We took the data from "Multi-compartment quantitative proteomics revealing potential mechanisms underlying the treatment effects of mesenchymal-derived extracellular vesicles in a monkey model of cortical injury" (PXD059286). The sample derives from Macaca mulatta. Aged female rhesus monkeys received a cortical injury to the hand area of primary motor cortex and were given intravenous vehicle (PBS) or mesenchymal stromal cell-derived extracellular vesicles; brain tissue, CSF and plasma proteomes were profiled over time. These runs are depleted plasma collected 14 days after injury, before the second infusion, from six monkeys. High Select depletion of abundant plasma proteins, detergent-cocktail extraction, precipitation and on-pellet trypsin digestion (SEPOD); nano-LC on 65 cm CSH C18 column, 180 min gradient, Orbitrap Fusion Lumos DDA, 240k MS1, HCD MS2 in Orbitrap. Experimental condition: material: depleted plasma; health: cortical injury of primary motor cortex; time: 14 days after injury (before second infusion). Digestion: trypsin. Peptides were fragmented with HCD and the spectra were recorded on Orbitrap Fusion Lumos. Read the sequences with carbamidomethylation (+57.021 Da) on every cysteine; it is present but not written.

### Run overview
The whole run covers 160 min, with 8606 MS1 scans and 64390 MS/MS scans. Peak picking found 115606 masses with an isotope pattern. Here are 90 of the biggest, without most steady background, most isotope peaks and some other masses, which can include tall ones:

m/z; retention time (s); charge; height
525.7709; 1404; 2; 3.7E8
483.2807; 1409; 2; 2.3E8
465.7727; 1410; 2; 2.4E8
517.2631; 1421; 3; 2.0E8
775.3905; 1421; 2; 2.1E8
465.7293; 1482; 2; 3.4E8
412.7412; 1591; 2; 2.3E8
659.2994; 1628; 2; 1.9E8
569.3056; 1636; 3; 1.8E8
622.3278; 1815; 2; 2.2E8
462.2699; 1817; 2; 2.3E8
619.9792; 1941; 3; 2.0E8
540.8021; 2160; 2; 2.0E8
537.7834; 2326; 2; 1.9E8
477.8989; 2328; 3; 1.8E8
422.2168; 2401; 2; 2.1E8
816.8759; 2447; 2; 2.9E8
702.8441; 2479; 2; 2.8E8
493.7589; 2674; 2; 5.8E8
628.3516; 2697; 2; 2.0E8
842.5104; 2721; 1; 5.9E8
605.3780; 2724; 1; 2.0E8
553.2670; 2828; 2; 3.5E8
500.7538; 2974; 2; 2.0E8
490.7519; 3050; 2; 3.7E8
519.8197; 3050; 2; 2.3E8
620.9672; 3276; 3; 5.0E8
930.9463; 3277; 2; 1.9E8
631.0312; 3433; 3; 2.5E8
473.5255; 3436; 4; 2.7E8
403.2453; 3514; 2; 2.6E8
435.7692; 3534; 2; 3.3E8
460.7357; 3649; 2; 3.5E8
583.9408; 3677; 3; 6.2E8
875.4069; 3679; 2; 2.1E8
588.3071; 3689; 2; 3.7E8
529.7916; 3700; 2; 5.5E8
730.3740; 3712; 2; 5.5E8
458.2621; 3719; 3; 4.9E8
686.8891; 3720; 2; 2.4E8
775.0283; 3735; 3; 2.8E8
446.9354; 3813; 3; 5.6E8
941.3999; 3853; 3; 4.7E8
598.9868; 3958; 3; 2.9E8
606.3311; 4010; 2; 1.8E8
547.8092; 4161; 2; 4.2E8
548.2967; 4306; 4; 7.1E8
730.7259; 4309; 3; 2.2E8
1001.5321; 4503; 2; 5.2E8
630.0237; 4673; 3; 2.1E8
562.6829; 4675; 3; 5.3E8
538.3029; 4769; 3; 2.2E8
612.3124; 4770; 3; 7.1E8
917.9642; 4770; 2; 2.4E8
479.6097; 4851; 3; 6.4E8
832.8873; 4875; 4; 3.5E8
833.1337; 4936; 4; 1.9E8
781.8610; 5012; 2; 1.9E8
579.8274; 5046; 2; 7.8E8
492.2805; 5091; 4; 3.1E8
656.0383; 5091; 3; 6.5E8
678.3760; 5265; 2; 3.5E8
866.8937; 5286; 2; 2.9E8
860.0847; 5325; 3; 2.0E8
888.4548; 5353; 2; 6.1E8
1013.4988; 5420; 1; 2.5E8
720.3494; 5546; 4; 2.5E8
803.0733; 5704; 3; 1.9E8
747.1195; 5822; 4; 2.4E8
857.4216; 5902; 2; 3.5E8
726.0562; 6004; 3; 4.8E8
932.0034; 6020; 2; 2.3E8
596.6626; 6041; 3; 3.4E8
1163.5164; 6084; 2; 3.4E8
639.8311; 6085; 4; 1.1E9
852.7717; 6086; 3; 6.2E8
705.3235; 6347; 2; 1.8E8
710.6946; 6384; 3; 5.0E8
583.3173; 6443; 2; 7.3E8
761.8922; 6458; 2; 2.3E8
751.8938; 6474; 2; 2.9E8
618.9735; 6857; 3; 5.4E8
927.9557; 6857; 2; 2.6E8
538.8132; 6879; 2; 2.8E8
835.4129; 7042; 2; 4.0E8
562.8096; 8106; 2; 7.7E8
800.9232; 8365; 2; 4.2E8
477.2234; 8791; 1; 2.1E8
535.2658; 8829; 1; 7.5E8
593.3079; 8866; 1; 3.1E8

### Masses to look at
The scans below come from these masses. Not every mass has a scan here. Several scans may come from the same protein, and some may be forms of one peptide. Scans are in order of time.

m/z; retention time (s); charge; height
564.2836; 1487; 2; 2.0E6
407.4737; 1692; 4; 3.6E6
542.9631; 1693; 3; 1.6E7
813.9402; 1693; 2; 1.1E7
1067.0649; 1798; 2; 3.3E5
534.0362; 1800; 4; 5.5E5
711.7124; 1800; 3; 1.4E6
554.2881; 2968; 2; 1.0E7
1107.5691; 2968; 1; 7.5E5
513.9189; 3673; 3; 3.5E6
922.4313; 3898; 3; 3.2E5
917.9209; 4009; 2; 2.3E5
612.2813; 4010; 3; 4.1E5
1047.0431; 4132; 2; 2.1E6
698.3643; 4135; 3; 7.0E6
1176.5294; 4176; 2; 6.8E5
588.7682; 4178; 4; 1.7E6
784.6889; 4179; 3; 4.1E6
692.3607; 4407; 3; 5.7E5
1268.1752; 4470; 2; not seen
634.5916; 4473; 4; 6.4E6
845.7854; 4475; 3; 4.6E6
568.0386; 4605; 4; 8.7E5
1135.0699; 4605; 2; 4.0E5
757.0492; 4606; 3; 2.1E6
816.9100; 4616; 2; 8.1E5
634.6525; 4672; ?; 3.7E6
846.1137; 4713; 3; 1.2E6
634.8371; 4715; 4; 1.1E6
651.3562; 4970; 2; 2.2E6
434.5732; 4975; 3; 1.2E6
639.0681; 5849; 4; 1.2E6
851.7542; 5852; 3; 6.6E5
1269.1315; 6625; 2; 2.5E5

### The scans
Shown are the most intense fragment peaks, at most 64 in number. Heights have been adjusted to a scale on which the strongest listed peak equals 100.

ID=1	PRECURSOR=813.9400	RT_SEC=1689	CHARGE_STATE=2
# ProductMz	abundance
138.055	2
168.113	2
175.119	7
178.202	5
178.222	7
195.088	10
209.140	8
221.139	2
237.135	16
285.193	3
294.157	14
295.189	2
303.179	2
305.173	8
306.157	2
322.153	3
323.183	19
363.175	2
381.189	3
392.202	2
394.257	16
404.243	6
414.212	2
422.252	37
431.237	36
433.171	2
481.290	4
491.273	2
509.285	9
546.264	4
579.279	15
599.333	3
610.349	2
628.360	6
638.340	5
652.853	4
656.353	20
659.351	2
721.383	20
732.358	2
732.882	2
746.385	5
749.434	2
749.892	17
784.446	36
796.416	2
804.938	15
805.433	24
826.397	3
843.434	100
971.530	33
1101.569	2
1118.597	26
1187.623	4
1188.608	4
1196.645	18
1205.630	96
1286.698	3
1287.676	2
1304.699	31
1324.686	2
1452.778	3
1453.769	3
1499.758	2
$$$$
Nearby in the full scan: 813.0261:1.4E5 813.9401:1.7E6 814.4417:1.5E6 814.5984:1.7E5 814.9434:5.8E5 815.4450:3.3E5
Ranked matches:
1. KGHVSFKPSLDQQR (99%)
Source protein: Inter-alpha-trypsin inhibitor heavy chain H3 (ITIH3, F7GAT4)
Labelled peaks:
mz,ion
168.113,b2-H2O
175.119,y1
195.088,GH internal
209.140,HV-CO internal
237.135,HV internal
294.157,GHV internal
295.189,a3
303.179,y2
305.173,b3-H2O
306.157,b3-NH3
323.183,b3
381.189,GHVS internal
394.257,a4
404.243,b4-H2O
414.212,y3-NH3
422.252,b4
431.237,y3
481.290,a5
491.273,b5-H2O
509.285,b5
546.264,y4
628.360,a6
638.340,b6-H2O
652.853,y11++
656.353,b6
659.351,y5
721.383,y12++
746.385,y6
749.892,y13++
784.446,b7
804.938,precursor-H2O++
805.433,precursor-NH3++
843.434,y7
971.530,y8
1101.569,y9-NH3
1118.597,y9
1187.623,y10-H2O
1188.608,y10-NH3
1196.645,b11
1205.630,y10
1286.698,y11-H2O
1287.676,y11-NH3
1304.699,y11

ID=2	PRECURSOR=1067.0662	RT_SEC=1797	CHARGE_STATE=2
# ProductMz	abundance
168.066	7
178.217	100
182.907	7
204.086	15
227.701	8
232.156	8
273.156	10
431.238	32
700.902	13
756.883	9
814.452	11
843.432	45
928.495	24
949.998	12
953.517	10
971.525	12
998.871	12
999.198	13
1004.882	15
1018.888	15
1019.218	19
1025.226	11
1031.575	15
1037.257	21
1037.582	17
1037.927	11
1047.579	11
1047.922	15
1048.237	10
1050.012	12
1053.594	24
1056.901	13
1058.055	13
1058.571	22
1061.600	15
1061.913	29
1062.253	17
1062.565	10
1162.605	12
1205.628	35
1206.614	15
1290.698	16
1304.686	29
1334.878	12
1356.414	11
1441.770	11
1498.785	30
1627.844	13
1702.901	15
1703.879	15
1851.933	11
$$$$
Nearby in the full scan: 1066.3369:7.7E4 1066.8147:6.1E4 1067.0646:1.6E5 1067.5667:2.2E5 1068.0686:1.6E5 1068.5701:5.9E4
Against scan 1, this peptide measures about 506.25 Da heavier. Shared peaks include scan 1's y3, y7, y8, y10 and y11. Moved by the same mass: scan 1's b4 to 928.495 (b9 here), b6 to 1162.605 (b11 here), b7 to 1290.698 (b12 here), b11 to 1702.901 (b16 here).
Ranked matches:
1. SFSGKKGHVSFKPSLDQQR (90%)
Source protein: Inter-alpha-trypsin inhibitor heavy chain H3 (ITIH3, F7GAT4)
Labelled peaks:
mz,ion
273.156,SGK internal
431.238,y3
843.432,y7
928.495,b9
949.998,y17++
953.517,y8-H2O
971.525,y8
1058.055,precursor-H2O++
1058.571,precursor-NH3++
1162.605,b11
1205.628,y10
1290.698,b12
1304.686,y11
1441.770,y12
1498.785,y13
1702.901,b16

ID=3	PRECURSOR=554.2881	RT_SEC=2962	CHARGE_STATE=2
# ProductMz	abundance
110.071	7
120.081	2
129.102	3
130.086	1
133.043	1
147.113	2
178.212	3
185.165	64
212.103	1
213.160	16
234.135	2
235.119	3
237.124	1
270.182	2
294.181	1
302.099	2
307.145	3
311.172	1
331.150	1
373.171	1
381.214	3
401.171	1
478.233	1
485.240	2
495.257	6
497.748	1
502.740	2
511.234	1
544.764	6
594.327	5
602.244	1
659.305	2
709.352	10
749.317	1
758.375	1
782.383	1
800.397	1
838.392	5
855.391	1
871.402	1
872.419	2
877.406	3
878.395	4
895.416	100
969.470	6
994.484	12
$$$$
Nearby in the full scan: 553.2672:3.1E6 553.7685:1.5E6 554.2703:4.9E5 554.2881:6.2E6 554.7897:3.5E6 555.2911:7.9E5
Ranked matches:
1. LVGEDVNSFK (99%)
Source protein: Inter-alpha-trypsin inhibitor heavy chain H3 (ITIH3, F7GAT4)
Labelled peaks:
mz,ion
120.081,imm. F
129.102,y1-H2O
130.086,y1-NH3
147.113,y1
185.165,a2
213.160,b2
270.182,b3
294.181,y2
302.099,GED internal
381.214,y3
478.233,y4-NH3
495.257,y4
497.748,y9++
594.327,y5
709.352,y6
838.392,y7
877.406,y8-H2O
878.395,y8-NH3
895.416,y8
994.484,y9

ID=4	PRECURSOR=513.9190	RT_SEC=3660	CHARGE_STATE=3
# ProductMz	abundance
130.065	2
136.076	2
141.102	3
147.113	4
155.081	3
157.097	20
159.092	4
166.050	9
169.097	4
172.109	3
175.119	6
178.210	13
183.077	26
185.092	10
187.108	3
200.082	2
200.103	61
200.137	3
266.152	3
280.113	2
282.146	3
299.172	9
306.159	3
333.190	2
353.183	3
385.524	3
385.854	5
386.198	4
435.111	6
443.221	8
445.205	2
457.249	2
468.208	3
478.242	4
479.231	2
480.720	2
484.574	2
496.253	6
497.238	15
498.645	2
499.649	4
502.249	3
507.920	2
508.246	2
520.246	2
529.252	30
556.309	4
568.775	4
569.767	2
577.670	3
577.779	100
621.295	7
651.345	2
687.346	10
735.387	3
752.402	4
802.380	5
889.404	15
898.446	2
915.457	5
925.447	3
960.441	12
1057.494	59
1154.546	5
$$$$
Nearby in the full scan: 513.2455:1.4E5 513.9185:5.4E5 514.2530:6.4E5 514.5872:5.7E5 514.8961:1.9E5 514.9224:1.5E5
Ranked matches:
1. AQVSPPASDMLHMR (99%)
Source protein: Peptidase inhibitor 16 (PI16, F6RSK7)
Labelled peaks:
mz,ion
141.102,PA-CO internal
157.097,SP-CO internal
169.097,PA internal
172.109,a2
175.119,y1
183.077,b2-NH3
185.092,SP internal
187.108,VS internal
200.103,b2
266.152,PPA internal
282.146,b3-NH3
299.172,b3
306.159,y2
353.183,SPPA internal
443.221,y3
445.205,y7++
468.208,PPASD internal
480.720,y8++
507.920,precursor-H2O+++
508.246,precursor-NH3+++
520.246,y9-H2O++
529.252,y9++
556.309,y4
568.775,y10-H2O++
577.779,y10++
621.295,y11++
651.345,b7
687.346,y5
802.380,y6
889.404,y7
960.441,y8
1057.494,y9
1154.546,y10

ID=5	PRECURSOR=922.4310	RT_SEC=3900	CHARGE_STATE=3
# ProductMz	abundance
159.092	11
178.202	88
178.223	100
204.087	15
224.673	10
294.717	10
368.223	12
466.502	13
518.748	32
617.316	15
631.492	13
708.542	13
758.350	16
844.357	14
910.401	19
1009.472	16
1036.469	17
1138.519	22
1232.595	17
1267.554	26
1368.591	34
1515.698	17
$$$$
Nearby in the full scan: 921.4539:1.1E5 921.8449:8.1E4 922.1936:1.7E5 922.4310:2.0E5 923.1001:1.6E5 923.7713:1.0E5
Ranked matches:
1. ADVKGHGAANDLTFTEEVDMKEMEK (90%)
Source protein: Inter-alpha-trypsin inhibitor heavy chain H3 (ITIH3, F7GAT4)
Labelled peaks:
mz,ion
518.748,b11++
758.350,y12++
910.401,y7
1009.472,y8
1036.469,b11
1138.519,y9
1232.595,b13-H2O
1267.554,y10
1368.591,y11
1515.698,y12

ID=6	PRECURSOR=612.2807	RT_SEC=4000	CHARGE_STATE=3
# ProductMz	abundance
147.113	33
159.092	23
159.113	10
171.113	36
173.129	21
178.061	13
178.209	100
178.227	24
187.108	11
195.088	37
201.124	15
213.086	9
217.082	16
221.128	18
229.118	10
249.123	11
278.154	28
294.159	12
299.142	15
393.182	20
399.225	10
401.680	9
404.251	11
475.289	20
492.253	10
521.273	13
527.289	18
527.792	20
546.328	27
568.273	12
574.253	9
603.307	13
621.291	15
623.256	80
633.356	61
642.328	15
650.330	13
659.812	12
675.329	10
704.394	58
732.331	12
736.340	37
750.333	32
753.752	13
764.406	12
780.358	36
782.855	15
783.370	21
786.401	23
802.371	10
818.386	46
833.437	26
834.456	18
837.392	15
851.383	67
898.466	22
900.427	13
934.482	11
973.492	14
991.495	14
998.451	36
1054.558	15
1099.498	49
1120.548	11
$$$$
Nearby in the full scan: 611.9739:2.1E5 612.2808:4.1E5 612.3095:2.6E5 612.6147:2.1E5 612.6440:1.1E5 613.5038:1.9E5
Ranked matches:
1. GHGAANDLTFTEEVDMK (99%)
Source protein: Inter-alpha-trypsin inhibitor heavy chain H3 (ITIH3, F7GAT4)
Labelled peaks:
mz,ion
147.113,y1
195.088,b2
278.154,y2
393.182,y3
492.253,y4
621.291,y5
623.256,b7
732.331,y6-H2O
736.340,b8
750.333,y6
783.370,y14-H2O++
837.392,b9
851.383,y7
998.451,y8
1099.498,y9

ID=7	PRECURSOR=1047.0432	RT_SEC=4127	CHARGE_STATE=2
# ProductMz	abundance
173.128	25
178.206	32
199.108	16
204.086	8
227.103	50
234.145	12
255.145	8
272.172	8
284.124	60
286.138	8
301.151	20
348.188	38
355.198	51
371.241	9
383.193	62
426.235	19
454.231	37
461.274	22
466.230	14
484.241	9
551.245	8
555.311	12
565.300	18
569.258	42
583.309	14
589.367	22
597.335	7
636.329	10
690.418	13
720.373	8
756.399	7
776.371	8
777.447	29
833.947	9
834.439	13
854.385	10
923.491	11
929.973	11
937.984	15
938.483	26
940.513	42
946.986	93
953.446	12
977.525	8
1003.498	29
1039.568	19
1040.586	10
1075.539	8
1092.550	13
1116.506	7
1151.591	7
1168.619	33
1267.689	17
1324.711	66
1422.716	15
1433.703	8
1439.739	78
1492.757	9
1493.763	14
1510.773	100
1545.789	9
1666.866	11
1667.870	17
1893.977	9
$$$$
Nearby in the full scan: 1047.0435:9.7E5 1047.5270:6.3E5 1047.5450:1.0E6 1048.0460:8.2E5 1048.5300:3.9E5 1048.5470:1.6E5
Ranked matches:
1. SLPEGVAN(deam)GVEVYSTKINSK (99%)
Source protein: Inter-alpha-trypsin inhibitor heavy chain H3 (ITIH3, F7GAT4)
Labelled peaks:
mz,ion
173.128,a2
199.108,PE-CO internal
227.103,PE internal
234.145,y2
284.124,PEG internal
286.138,EGV internal
348.188,y3
383.193,PEGV internal
454.231,PEGVA internal
461.274,y4
466.230,b5-H2O
484.241,b5
555.311,a6
565.300,b6-H2O
569.258,PEGVAN(deam) internal
583.309,b6
589.367,y5
690.418,y6
720.373,y13++
777.447,y7
923.491,y8-NH3
937.984,y18-H2O++
938.483,y18-H2O++ M+1
940.513,y8
946.986,y18++
1151.591,y10-NH3
1168.619,y10
1267.689,y11
1324.711,y12
1422.716,y13-NH3
1439.739,y13
1492.757,y14-H2O
1493.763,y14-H2O M+1
1510.773,y14
1666.866,y16
1667.870,y16 M+1

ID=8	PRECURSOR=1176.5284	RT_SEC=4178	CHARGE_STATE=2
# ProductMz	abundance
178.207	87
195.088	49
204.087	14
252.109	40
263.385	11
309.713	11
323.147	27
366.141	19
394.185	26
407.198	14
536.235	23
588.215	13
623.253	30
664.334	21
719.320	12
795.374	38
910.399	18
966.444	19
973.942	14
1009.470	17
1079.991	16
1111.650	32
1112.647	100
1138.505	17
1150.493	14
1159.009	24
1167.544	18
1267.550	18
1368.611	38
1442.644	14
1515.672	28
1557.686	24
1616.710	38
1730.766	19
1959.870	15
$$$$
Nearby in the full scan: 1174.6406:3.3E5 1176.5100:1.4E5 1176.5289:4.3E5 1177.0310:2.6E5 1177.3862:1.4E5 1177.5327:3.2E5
Against scan 5, this peptide measures about 413.23 Da lighter. Recurring here: that scan's y7, y8, y9, y10, y11 and y12. Shifted by that mass: scan 5's b11 to 623.253 (b7 here).
Ranked matches:
1. GHGAANDLTFTEEVDMKEMEK (99%)
Source protein: Inter-alpha-trypsin inhibitor heavy chain H3 (ITIH3, F7GAT4)
Labelled peaks:
mz,ion
195.088,b2
252.109,b3
323.147,b4
394.185,b5
407.198,y3
536.235,y4
623.253,b7
664.334,y5
719.320,b8-NH3
795.374,y6
910.399,y7
966.444,b10-H2O
1009.470,y8
1138.505,y9
1267.550,y10
1368.611,y11
1442.644,b14
1515.672,y12
1557.686,b15
1616.710,y13

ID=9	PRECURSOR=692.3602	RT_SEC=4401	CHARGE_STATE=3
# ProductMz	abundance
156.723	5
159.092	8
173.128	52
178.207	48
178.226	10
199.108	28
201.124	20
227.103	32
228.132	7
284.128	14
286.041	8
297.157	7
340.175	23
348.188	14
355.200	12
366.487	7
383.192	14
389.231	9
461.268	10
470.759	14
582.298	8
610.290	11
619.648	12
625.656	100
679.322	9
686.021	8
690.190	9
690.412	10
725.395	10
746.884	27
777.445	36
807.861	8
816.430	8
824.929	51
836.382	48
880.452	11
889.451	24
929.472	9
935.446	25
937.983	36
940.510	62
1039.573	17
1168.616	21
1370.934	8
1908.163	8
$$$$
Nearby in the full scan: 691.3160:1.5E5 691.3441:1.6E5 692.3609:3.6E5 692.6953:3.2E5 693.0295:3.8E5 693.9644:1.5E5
Compared with scan 7, the neutral mass is about 18.01 Da lighter. Shared peaks include that scan's y3, y4, y6, y7, y8 and y10. Shifted by that mass, divided by the ion's charge: that scan's y18++ to 937.983.
Ranked matches:
1. SLPEGVAN(-nh3)GVEVYSTKINSK (70%)
Source protein: Inter-alpha-trypsin inhibitor heavy chain H3 (ITIH3, F7GAT4), if the peptide is right
Labelled peaks:
mz,ion
173.128,a2
199.108,PE-CO internal
201.124,b2
227.103,PE internal
228.132,IN internal
348.188,y3
383.192,PEGV internal
389.231,y7++
461.268,y4
470.759,y8++
625.656,y18+++
690.412,y6
746.884,y14++
777.445,y7
824.929,y16++
880.452,y17-H2O++
889.451,y17++
929.472,y18-NH3++
937.983,y18++
940.510,y8
1039.573,y9
1168.616,y10

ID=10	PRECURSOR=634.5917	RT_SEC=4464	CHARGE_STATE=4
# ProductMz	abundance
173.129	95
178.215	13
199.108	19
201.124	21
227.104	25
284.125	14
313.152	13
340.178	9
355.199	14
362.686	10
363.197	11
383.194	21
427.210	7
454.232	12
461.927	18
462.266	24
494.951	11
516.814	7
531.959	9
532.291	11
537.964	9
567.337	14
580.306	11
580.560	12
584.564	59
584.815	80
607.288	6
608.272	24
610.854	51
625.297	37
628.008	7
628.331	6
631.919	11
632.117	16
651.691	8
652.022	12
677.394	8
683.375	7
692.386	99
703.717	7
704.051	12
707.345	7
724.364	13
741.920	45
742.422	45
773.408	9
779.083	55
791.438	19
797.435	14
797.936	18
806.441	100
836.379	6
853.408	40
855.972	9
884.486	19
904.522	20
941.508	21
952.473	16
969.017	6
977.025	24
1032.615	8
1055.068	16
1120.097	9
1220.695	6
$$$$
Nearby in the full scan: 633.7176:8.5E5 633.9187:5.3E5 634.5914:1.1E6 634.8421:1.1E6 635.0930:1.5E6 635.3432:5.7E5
Ranked matches:
1. SLPEGVANGVEVYSTKINSKVTSR (99%)
Source protein: Inter-alpha-trypsin inhibitor heavy chain H3 (ITIH3, F7GAT4)
Labelled peaks:
mz,ion
173.129,a2
199.108,PE-CO internal
201.124,b2
227.104,PE internal
284.125,PEG internal
363.197,y3
383.194,PEGV internal
454.232,PEGVA internal
461.927,y12+++
462.266,y4
494.951,y13+++
516.814,y9++
537.964,y14+++
567.337,y10++
584.564,y22++++
584.815,y22++++ M+1
610.854,y11++
628.008,y17+++
651.691,y18+++
652.022,y18+++ M+1
677.394,y6
683.375,y12-H2O++
692.386,y12++
703.717,y20+++
704.051,y20+++ M+1
741.920,y13++
742.422,y13++ M+1
779.083,y22+++
791.438,y7
797.435,y14-H2O++
797.936,y14-H2O++ M+1
806.441,y14++
855.972,y15++
884.486,y16++
904.522,y8
941.508,y17++
977.025,y18++
1032.615,y9
1055.068,y20++
1220.695,y11

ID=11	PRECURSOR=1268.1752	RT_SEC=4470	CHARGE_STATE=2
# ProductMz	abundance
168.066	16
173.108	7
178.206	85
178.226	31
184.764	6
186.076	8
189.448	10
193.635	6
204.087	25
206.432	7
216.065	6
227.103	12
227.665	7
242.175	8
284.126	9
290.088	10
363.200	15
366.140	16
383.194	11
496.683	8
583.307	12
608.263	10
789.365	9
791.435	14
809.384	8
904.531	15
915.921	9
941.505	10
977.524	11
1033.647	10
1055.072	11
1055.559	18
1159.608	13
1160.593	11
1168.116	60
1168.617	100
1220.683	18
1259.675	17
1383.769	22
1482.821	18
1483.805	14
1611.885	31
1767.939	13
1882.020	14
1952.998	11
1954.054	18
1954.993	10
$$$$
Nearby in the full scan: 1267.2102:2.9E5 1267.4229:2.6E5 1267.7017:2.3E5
Same neutral mass as scan 10, in a different charge state and at about the same time. The peaks in common include scan 10's y3, y7, y8, y11, y17++ and y20++.
Ranked matches:
1. SLPEGVANGVEVYSTKINSKVTSR (99%)
Source protein: Inter-alpha-trypsin inhibitor heavy chain H3 (ITIH3, F7GAT4)
Labelled peaks:
mz,ion
284.126,PEG internal
363.200,y3
383.194,PEGV internal
583.307,b6
791.435,y7
904.531,y8
941.505,y17++
1055.072,y20++
1159.608,y22-NH3++
1168.116,y22++
1168.617,y22++ M+1
1220.683,y11
1259.675,precursor-NH3++
1383.769,y12
1482.821,y13
1611.885,y14
1767.939,y16
1882.020,y17

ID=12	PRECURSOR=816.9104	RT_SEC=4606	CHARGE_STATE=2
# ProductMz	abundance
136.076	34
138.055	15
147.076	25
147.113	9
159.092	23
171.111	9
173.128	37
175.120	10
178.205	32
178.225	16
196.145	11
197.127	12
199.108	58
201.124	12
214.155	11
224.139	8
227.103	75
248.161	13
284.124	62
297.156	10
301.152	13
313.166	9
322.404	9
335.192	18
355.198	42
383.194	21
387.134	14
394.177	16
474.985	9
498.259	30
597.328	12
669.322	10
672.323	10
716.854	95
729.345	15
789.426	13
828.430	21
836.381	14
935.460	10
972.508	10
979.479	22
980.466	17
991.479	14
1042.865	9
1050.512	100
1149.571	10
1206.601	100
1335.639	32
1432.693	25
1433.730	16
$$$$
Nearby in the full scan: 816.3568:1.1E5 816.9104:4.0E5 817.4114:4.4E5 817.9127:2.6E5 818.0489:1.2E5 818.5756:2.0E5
Compared with scan 7, this peptide measures about 460.27 Da lighter. Moved by the same mass, divided by the ion's charge: that scan's y13 to 979.479 (y9 here), y14 to 1050.512 (y10 here), y16 to 1206.601 (y12 here), y18++ to 716.854 (y14++ here).
Ranked matches:
1. SLPEGVAN(-nh3)GVEVYSTK (70%)
Source protein: Inter-alpha-trypsin inhibitor heavy chain H3 (ITIH3, F7GAT4), if the peptide is right
Labelled peaks:
mz,ion
136.076,imm. Y
147.113,y1
171.111,VA internal
173.128,a2
199.108,PE-CO internal
201.124,b2
227.103,PE internal
248.161,y2
284.124,PEG internal
335.192,y3
383.194,PEGV internal
498.259,y4
597.328,y5
716.854,y14++
979.479,y9
1050.512,y10
1149.571,y11
1206.601,y12
1335.639,y13
1432.693,y14

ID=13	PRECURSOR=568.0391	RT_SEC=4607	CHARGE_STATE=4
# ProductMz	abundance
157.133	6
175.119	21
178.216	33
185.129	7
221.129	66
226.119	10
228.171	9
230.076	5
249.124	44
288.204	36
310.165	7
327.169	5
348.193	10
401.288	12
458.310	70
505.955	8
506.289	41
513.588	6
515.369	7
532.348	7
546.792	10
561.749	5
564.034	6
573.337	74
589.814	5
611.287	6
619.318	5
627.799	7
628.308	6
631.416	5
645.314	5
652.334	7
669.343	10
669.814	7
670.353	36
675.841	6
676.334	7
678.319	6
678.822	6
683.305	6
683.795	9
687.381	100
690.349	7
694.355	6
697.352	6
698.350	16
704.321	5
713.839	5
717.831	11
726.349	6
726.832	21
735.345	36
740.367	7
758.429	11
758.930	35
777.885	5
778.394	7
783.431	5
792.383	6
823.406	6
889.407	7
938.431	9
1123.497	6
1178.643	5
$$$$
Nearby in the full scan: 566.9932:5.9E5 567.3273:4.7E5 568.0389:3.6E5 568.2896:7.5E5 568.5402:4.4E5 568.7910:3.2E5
Ranked matches:
1. TFVKSMEDKGMTNINDGLLR (99%)
Source protein: Inter-alpha-trypsin inhibitor heavy chain H3 (ITIH3, F7GAT4)
Labelled peaks:
mz,ion
175.119,y1
221.129,a2
228.171,VK internal
230.076,ND internal
249.124,b2
288.204,y2
348.193,b3
401.288,y3
458.310,y4
573.337,y5
627.799,b11++
669.814,b12-NH3++
670.353,y6-NH3
678.319,b12++
678.822,b12++ M+1
687.381,y6
694.355,b6
726.832,b13-NH3++
735.345,b13++
783.431,y7-NH3
823.406,b7
938.431,b8

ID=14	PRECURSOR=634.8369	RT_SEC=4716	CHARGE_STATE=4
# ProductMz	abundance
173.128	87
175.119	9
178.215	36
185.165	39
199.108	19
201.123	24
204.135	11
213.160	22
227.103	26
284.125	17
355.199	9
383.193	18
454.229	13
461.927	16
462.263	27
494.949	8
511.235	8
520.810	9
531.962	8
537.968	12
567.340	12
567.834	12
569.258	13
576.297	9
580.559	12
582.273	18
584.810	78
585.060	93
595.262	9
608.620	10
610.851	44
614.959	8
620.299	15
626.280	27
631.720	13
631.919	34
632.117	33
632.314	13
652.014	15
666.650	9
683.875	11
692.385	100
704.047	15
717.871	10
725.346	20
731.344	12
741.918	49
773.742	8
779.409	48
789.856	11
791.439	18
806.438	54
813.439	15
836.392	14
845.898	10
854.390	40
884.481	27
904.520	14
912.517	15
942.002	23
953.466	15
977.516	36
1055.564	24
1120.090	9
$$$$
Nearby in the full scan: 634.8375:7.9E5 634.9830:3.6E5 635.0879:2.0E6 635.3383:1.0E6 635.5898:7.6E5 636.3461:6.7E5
Against scan 10, the neutral mass is about 0.98 Da heavier. Shared peaks include that scan's y11++, y12++, y12+++, y13++, y13+++, y14++, y14+++ and y16++. Shifted by that mass, divided by the ion's charge: that scan's y17++ to 942.002, y18++ to 977.516, y18+++ to 652.014, y20++ to 1055.564, y20+++ to 704.047.
Ranked matches:
1. SLPEGVAN(deam)GVEVYSTKINSKVTSR (98%)
Source protein: Inter-alpha-trypsin inhibitor heavy chain H3 (ITIH3, F7GAT4)
Labelled peaks:
mz,ion
173.128,a2
175.119,y1
199.108,PE-CO internal
201.123,b2
227.103,PE internal
284.125,PEG internal
383.193,PEGV internal
454.229,PEGVA internal
461.927,y12+++
462.263,y4
494.949,y13+++
537.968,y14+++
567.340,y10++
569.258,PEGVAN(deam) internal
584.810,y22++++
585.060,y22++++ M+1
610.851,y11++
652.014,y18+++
683.875,y12-NH3++
692.385,y12++
704.047,y20+++
741.918,y13++
779.409,y22+++
791.439,y7
806.438,y14++
884.481,y16++
904.520,y8
942.002,y17++
977.516,y18++
1055.564,y20++
1120.090,y21++

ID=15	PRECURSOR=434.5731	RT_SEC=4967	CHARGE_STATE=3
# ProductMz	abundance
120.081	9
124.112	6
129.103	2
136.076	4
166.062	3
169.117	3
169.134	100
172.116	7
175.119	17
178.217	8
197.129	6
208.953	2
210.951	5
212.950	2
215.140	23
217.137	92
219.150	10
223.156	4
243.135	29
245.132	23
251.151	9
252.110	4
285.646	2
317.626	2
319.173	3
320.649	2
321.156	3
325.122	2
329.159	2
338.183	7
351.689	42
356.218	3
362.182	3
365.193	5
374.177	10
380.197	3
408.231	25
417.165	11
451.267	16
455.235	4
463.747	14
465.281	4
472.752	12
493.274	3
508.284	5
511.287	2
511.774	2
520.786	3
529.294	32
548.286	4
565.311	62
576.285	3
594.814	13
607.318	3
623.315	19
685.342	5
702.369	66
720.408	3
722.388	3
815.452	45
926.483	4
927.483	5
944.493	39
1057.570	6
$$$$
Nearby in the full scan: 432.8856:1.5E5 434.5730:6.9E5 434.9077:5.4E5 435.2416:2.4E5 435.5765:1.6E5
Ranked matches:
1. LMLELHNLYR (99%)
Source protein: Peptidase inhibitor 16 (PI16, F6RSK7)
Labelled peaks:
mz,ion
136.076,imm. Y
175.119,y1
215.140,LE-CO internal
217.137,a2
223.156,LH-CO internal
243.135,LE internal
245.132,b2
251.151,LH internal
252.110,HN internal
321.156,y2-NH3
338.183,y2
351.689,y5++
356.218,LEL internal
362.182,ELH-H2O internal
365.193,LHN internal
374.177,MLE internal
380.197,ELH internal
408.231,y6++
451.267,y3
463.747,y7-H2O++
472.752,y7++
493.274,LELH internal
520.786,y8-NH3++
529.294,y8++
548.286,y4-NH3
565.311,y4
594.814,y9++
685.342,y5-NH3
702.369,y5
815.452,y6
926.483,y7-H2O
927.483,y7-H2O M+1
944.493,y7

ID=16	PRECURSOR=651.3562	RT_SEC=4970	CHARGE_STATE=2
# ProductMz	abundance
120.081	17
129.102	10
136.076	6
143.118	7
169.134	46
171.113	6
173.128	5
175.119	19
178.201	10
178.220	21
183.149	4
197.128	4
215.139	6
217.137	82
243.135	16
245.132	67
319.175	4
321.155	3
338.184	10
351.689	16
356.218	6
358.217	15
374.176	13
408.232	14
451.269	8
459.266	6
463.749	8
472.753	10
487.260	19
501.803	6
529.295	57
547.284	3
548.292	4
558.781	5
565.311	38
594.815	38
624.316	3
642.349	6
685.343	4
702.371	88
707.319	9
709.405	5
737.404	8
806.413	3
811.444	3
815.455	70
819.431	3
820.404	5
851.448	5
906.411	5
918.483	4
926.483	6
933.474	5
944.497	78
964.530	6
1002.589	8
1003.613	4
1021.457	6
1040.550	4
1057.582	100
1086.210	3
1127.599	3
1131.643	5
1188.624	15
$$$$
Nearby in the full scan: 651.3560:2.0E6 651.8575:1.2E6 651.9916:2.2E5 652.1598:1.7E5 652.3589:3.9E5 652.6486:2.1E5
Same neutral mass as scan 15, in a different charge state and at about the same time. The peaks in common include scan 15's y5, y5++, y6, y6++, y7, y7++, y8++ and y9++.
Ranked matches:
1. LMLELHNLYR (99%)
Source protein: Peptidase inhibitor 16 (PI16, F6RSK7)
Labelled peaks:
mz,ion
136.076,imm. Y
175.119,y1
215.139,LE-CO internal
217.137,a2
243.135,LE internal
245.132,b2
321.155,y2-NH3
338.184,y2
351.689,y5++
356.218,LEL internal
358.217,b3
374.176,MLE internal
408.232,y6++
451.269,y3
459.266,a4
463.749,y7-H2O++
472.753,y7++
487.260,b4
529.295,y8++
565.311,y4
594.815,y9++
642.349,precursor-H2O++
685.343,y5-NH3
702.371,y5
709.405,a6
737.404,b6
815.455,y6
851.448,b7
926.483,y7-H2O
944.497,y7
964.530,b8
1040.550,y8-NH3
1057.582,y8
1127.599,b9
1188.624,y9

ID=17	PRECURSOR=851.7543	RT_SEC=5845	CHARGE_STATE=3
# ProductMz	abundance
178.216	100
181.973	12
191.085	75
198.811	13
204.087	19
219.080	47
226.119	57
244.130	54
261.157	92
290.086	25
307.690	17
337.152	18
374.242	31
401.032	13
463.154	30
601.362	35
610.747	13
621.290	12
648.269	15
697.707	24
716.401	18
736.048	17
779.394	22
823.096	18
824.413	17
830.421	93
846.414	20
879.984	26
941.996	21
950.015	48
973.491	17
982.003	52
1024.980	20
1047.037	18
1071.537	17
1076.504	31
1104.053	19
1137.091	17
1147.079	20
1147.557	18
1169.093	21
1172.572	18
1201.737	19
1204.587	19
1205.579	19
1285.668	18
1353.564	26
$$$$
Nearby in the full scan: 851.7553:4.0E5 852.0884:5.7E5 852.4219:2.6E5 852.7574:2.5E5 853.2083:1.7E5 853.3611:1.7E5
Ranked matches:
1. SMEDKGM(ox)TNINDGLLRGISMLNK (90%)
Source protein: Inter-alpha-trypsin inhibitor heavy chain H3 (ITIH3, F7GAT4)
Labelled peaks:
mz,ion
191.085,a2
219.080,b2
244.130,y2-NH3
261.157,y2
374.242,y3
463.154,b4
601.362,y11++
610.747,b11-NH3++
648.269,b6
736.048,y20+++
830.421,precursor-CH4SO+++
879.984,y16++
950.015,y18-CH4SO++
973.491,y18-NH3++
982.003,y18++
1024.980,b19++

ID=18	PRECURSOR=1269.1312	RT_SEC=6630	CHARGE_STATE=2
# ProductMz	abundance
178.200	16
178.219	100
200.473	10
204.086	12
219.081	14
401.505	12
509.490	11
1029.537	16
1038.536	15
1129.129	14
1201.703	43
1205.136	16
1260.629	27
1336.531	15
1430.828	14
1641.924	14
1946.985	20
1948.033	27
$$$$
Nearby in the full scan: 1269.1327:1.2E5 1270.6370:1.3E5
Ranked matches:
1. SMEDKGMTNINDGLLRGISMLNK (60%)
Source protein: Inter-alpha-trypsin inhibitor heavy chain H3 (ITIH3, F7GAT4), if the peptide is right
Labelled peaks:
mz,ion
219.081,b2
1029.537,y19-NH3++
1201.703,y11
1260.629,precursor-NH3++
1336.531,b12
1946.985,y18

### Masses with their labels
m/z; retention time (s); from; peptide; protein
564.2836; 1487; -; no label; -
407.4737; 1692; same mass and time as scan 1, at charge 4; KGHVSFKPSLDQQR; ITIH3
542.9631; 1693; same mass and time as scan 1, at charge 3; KGHVSFKPSLDQQR; ITIH3
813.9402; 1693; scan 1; KGHVSFKPSLDQQR; ITIH3
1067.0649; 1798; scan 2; SFSGKKGHVSFKPSLDQQR; ITIH3
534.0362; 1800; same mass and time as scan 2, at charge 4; SFSGKKGHVSFKPSLDQQR; ITIH3
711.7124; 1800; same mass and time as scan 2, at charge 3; SFSGKKGHVSFKPSLDQQR; ITIH3
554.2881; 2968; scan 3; LVGEDVNSFK; ITIH3
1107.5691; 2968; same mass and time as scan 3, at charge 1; LVGEDVNSFK; ITIH3
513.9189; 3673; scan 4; AQVSPPASDMLHMR; PI16
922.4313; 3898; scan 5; ADVKGHGAANDLTFTEEVDMKEMEK; ITIH3
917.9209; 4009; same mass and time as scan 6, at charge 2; GHGAANDLTFTEEVDMK; ITIH3
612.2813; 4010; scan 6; GHGAANDLTFTEEVDMK; ITIH3
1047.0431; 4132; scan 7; SLPEGVAN(deam)GVEVYSTKINSK; ITIH3
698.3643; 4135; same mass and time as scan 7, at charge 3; SLPEGVAN(deam)GVEVYSTKINSK; ITIH3
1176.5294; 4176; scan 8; GHGAANDLTFTEEVDMKEMEK; ITIH3
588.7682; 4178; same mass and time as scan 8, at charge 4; GHGAANDLTFTEEVDMKEMEK; ITIH3
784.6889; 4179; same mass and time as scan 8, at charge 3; GHGAANDLTFTEEVDMKEMEK; ITIH3
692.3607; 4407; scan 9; SLPEGVAN(-nh3)GVEVYSTKINSK (uncertain); ITIH3, if the peptide is right
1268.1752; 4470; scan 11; SLPEGVANGVEVYSTKINSKVTSR; ITIH3
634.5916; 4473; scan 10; SLPEGVANGVEVYSTKINSKVTSR; ITIH3
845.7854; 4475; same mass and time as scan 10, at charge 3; SLPEGVANGVEVYSTKINSKVTSR; ITIH3
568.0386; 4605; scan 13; TFVKSMEDKGMTNINDGLLR; ITIH3
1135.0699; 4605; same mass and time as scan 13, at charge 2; TFVKSMEDKGMTNINDGLLR; ITIH3
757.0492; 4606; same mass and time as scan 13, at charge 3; TFVKSMEDKGMTNINDGLLR; ITIH3
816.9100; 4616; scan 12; SLPEGVAN(-nh3)GVEVYSTK (uncertain); ITIH3, if the peptide is right
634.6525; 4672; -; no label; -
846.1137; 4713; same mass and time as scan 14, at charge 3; SLPEGVAN(deam)GVEVYSTKINSKVTSR; ITIH3
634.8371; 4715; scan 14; SLPEGVAN(deam)GVEVYSTKINSKVTSR; ITIH3
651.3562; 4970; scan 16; LMLELHNLYR; PI16
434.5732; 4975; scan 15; LMLELHNLYR; PI16
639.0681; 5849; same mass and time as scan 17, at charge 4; SMEDKGM(ox)TNINDGLLRGISMLNK; ITIH3
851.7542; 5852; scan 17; SMEDKGM(ox)TNINDGLLRGISMLNK; ITIH3
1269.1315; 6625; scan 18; SMEDKGMTNINDGLLRGISMLNK (uncertain); ITIH3, if the peptide is right

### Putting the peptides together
- Scans 1, 2, 3, 5, 6, 7, 8, 10, 11, 13, 14 and 17: 10 peptides of Inter-alpha-trypsin inhibitor heavy chain H3 (ITIH3, F7GAT4). These scans cover residues 34-57, 216-234, 349-375 and 507-541 of its 891 residues. Scans 9, 12 and 18 may belong here too.
- Scans 4, 15 and 16: 2 peptides of Peptidase inhibitor 16 (PI16, F6RSK7). These scans cover residues 35-58 of its 468 residues.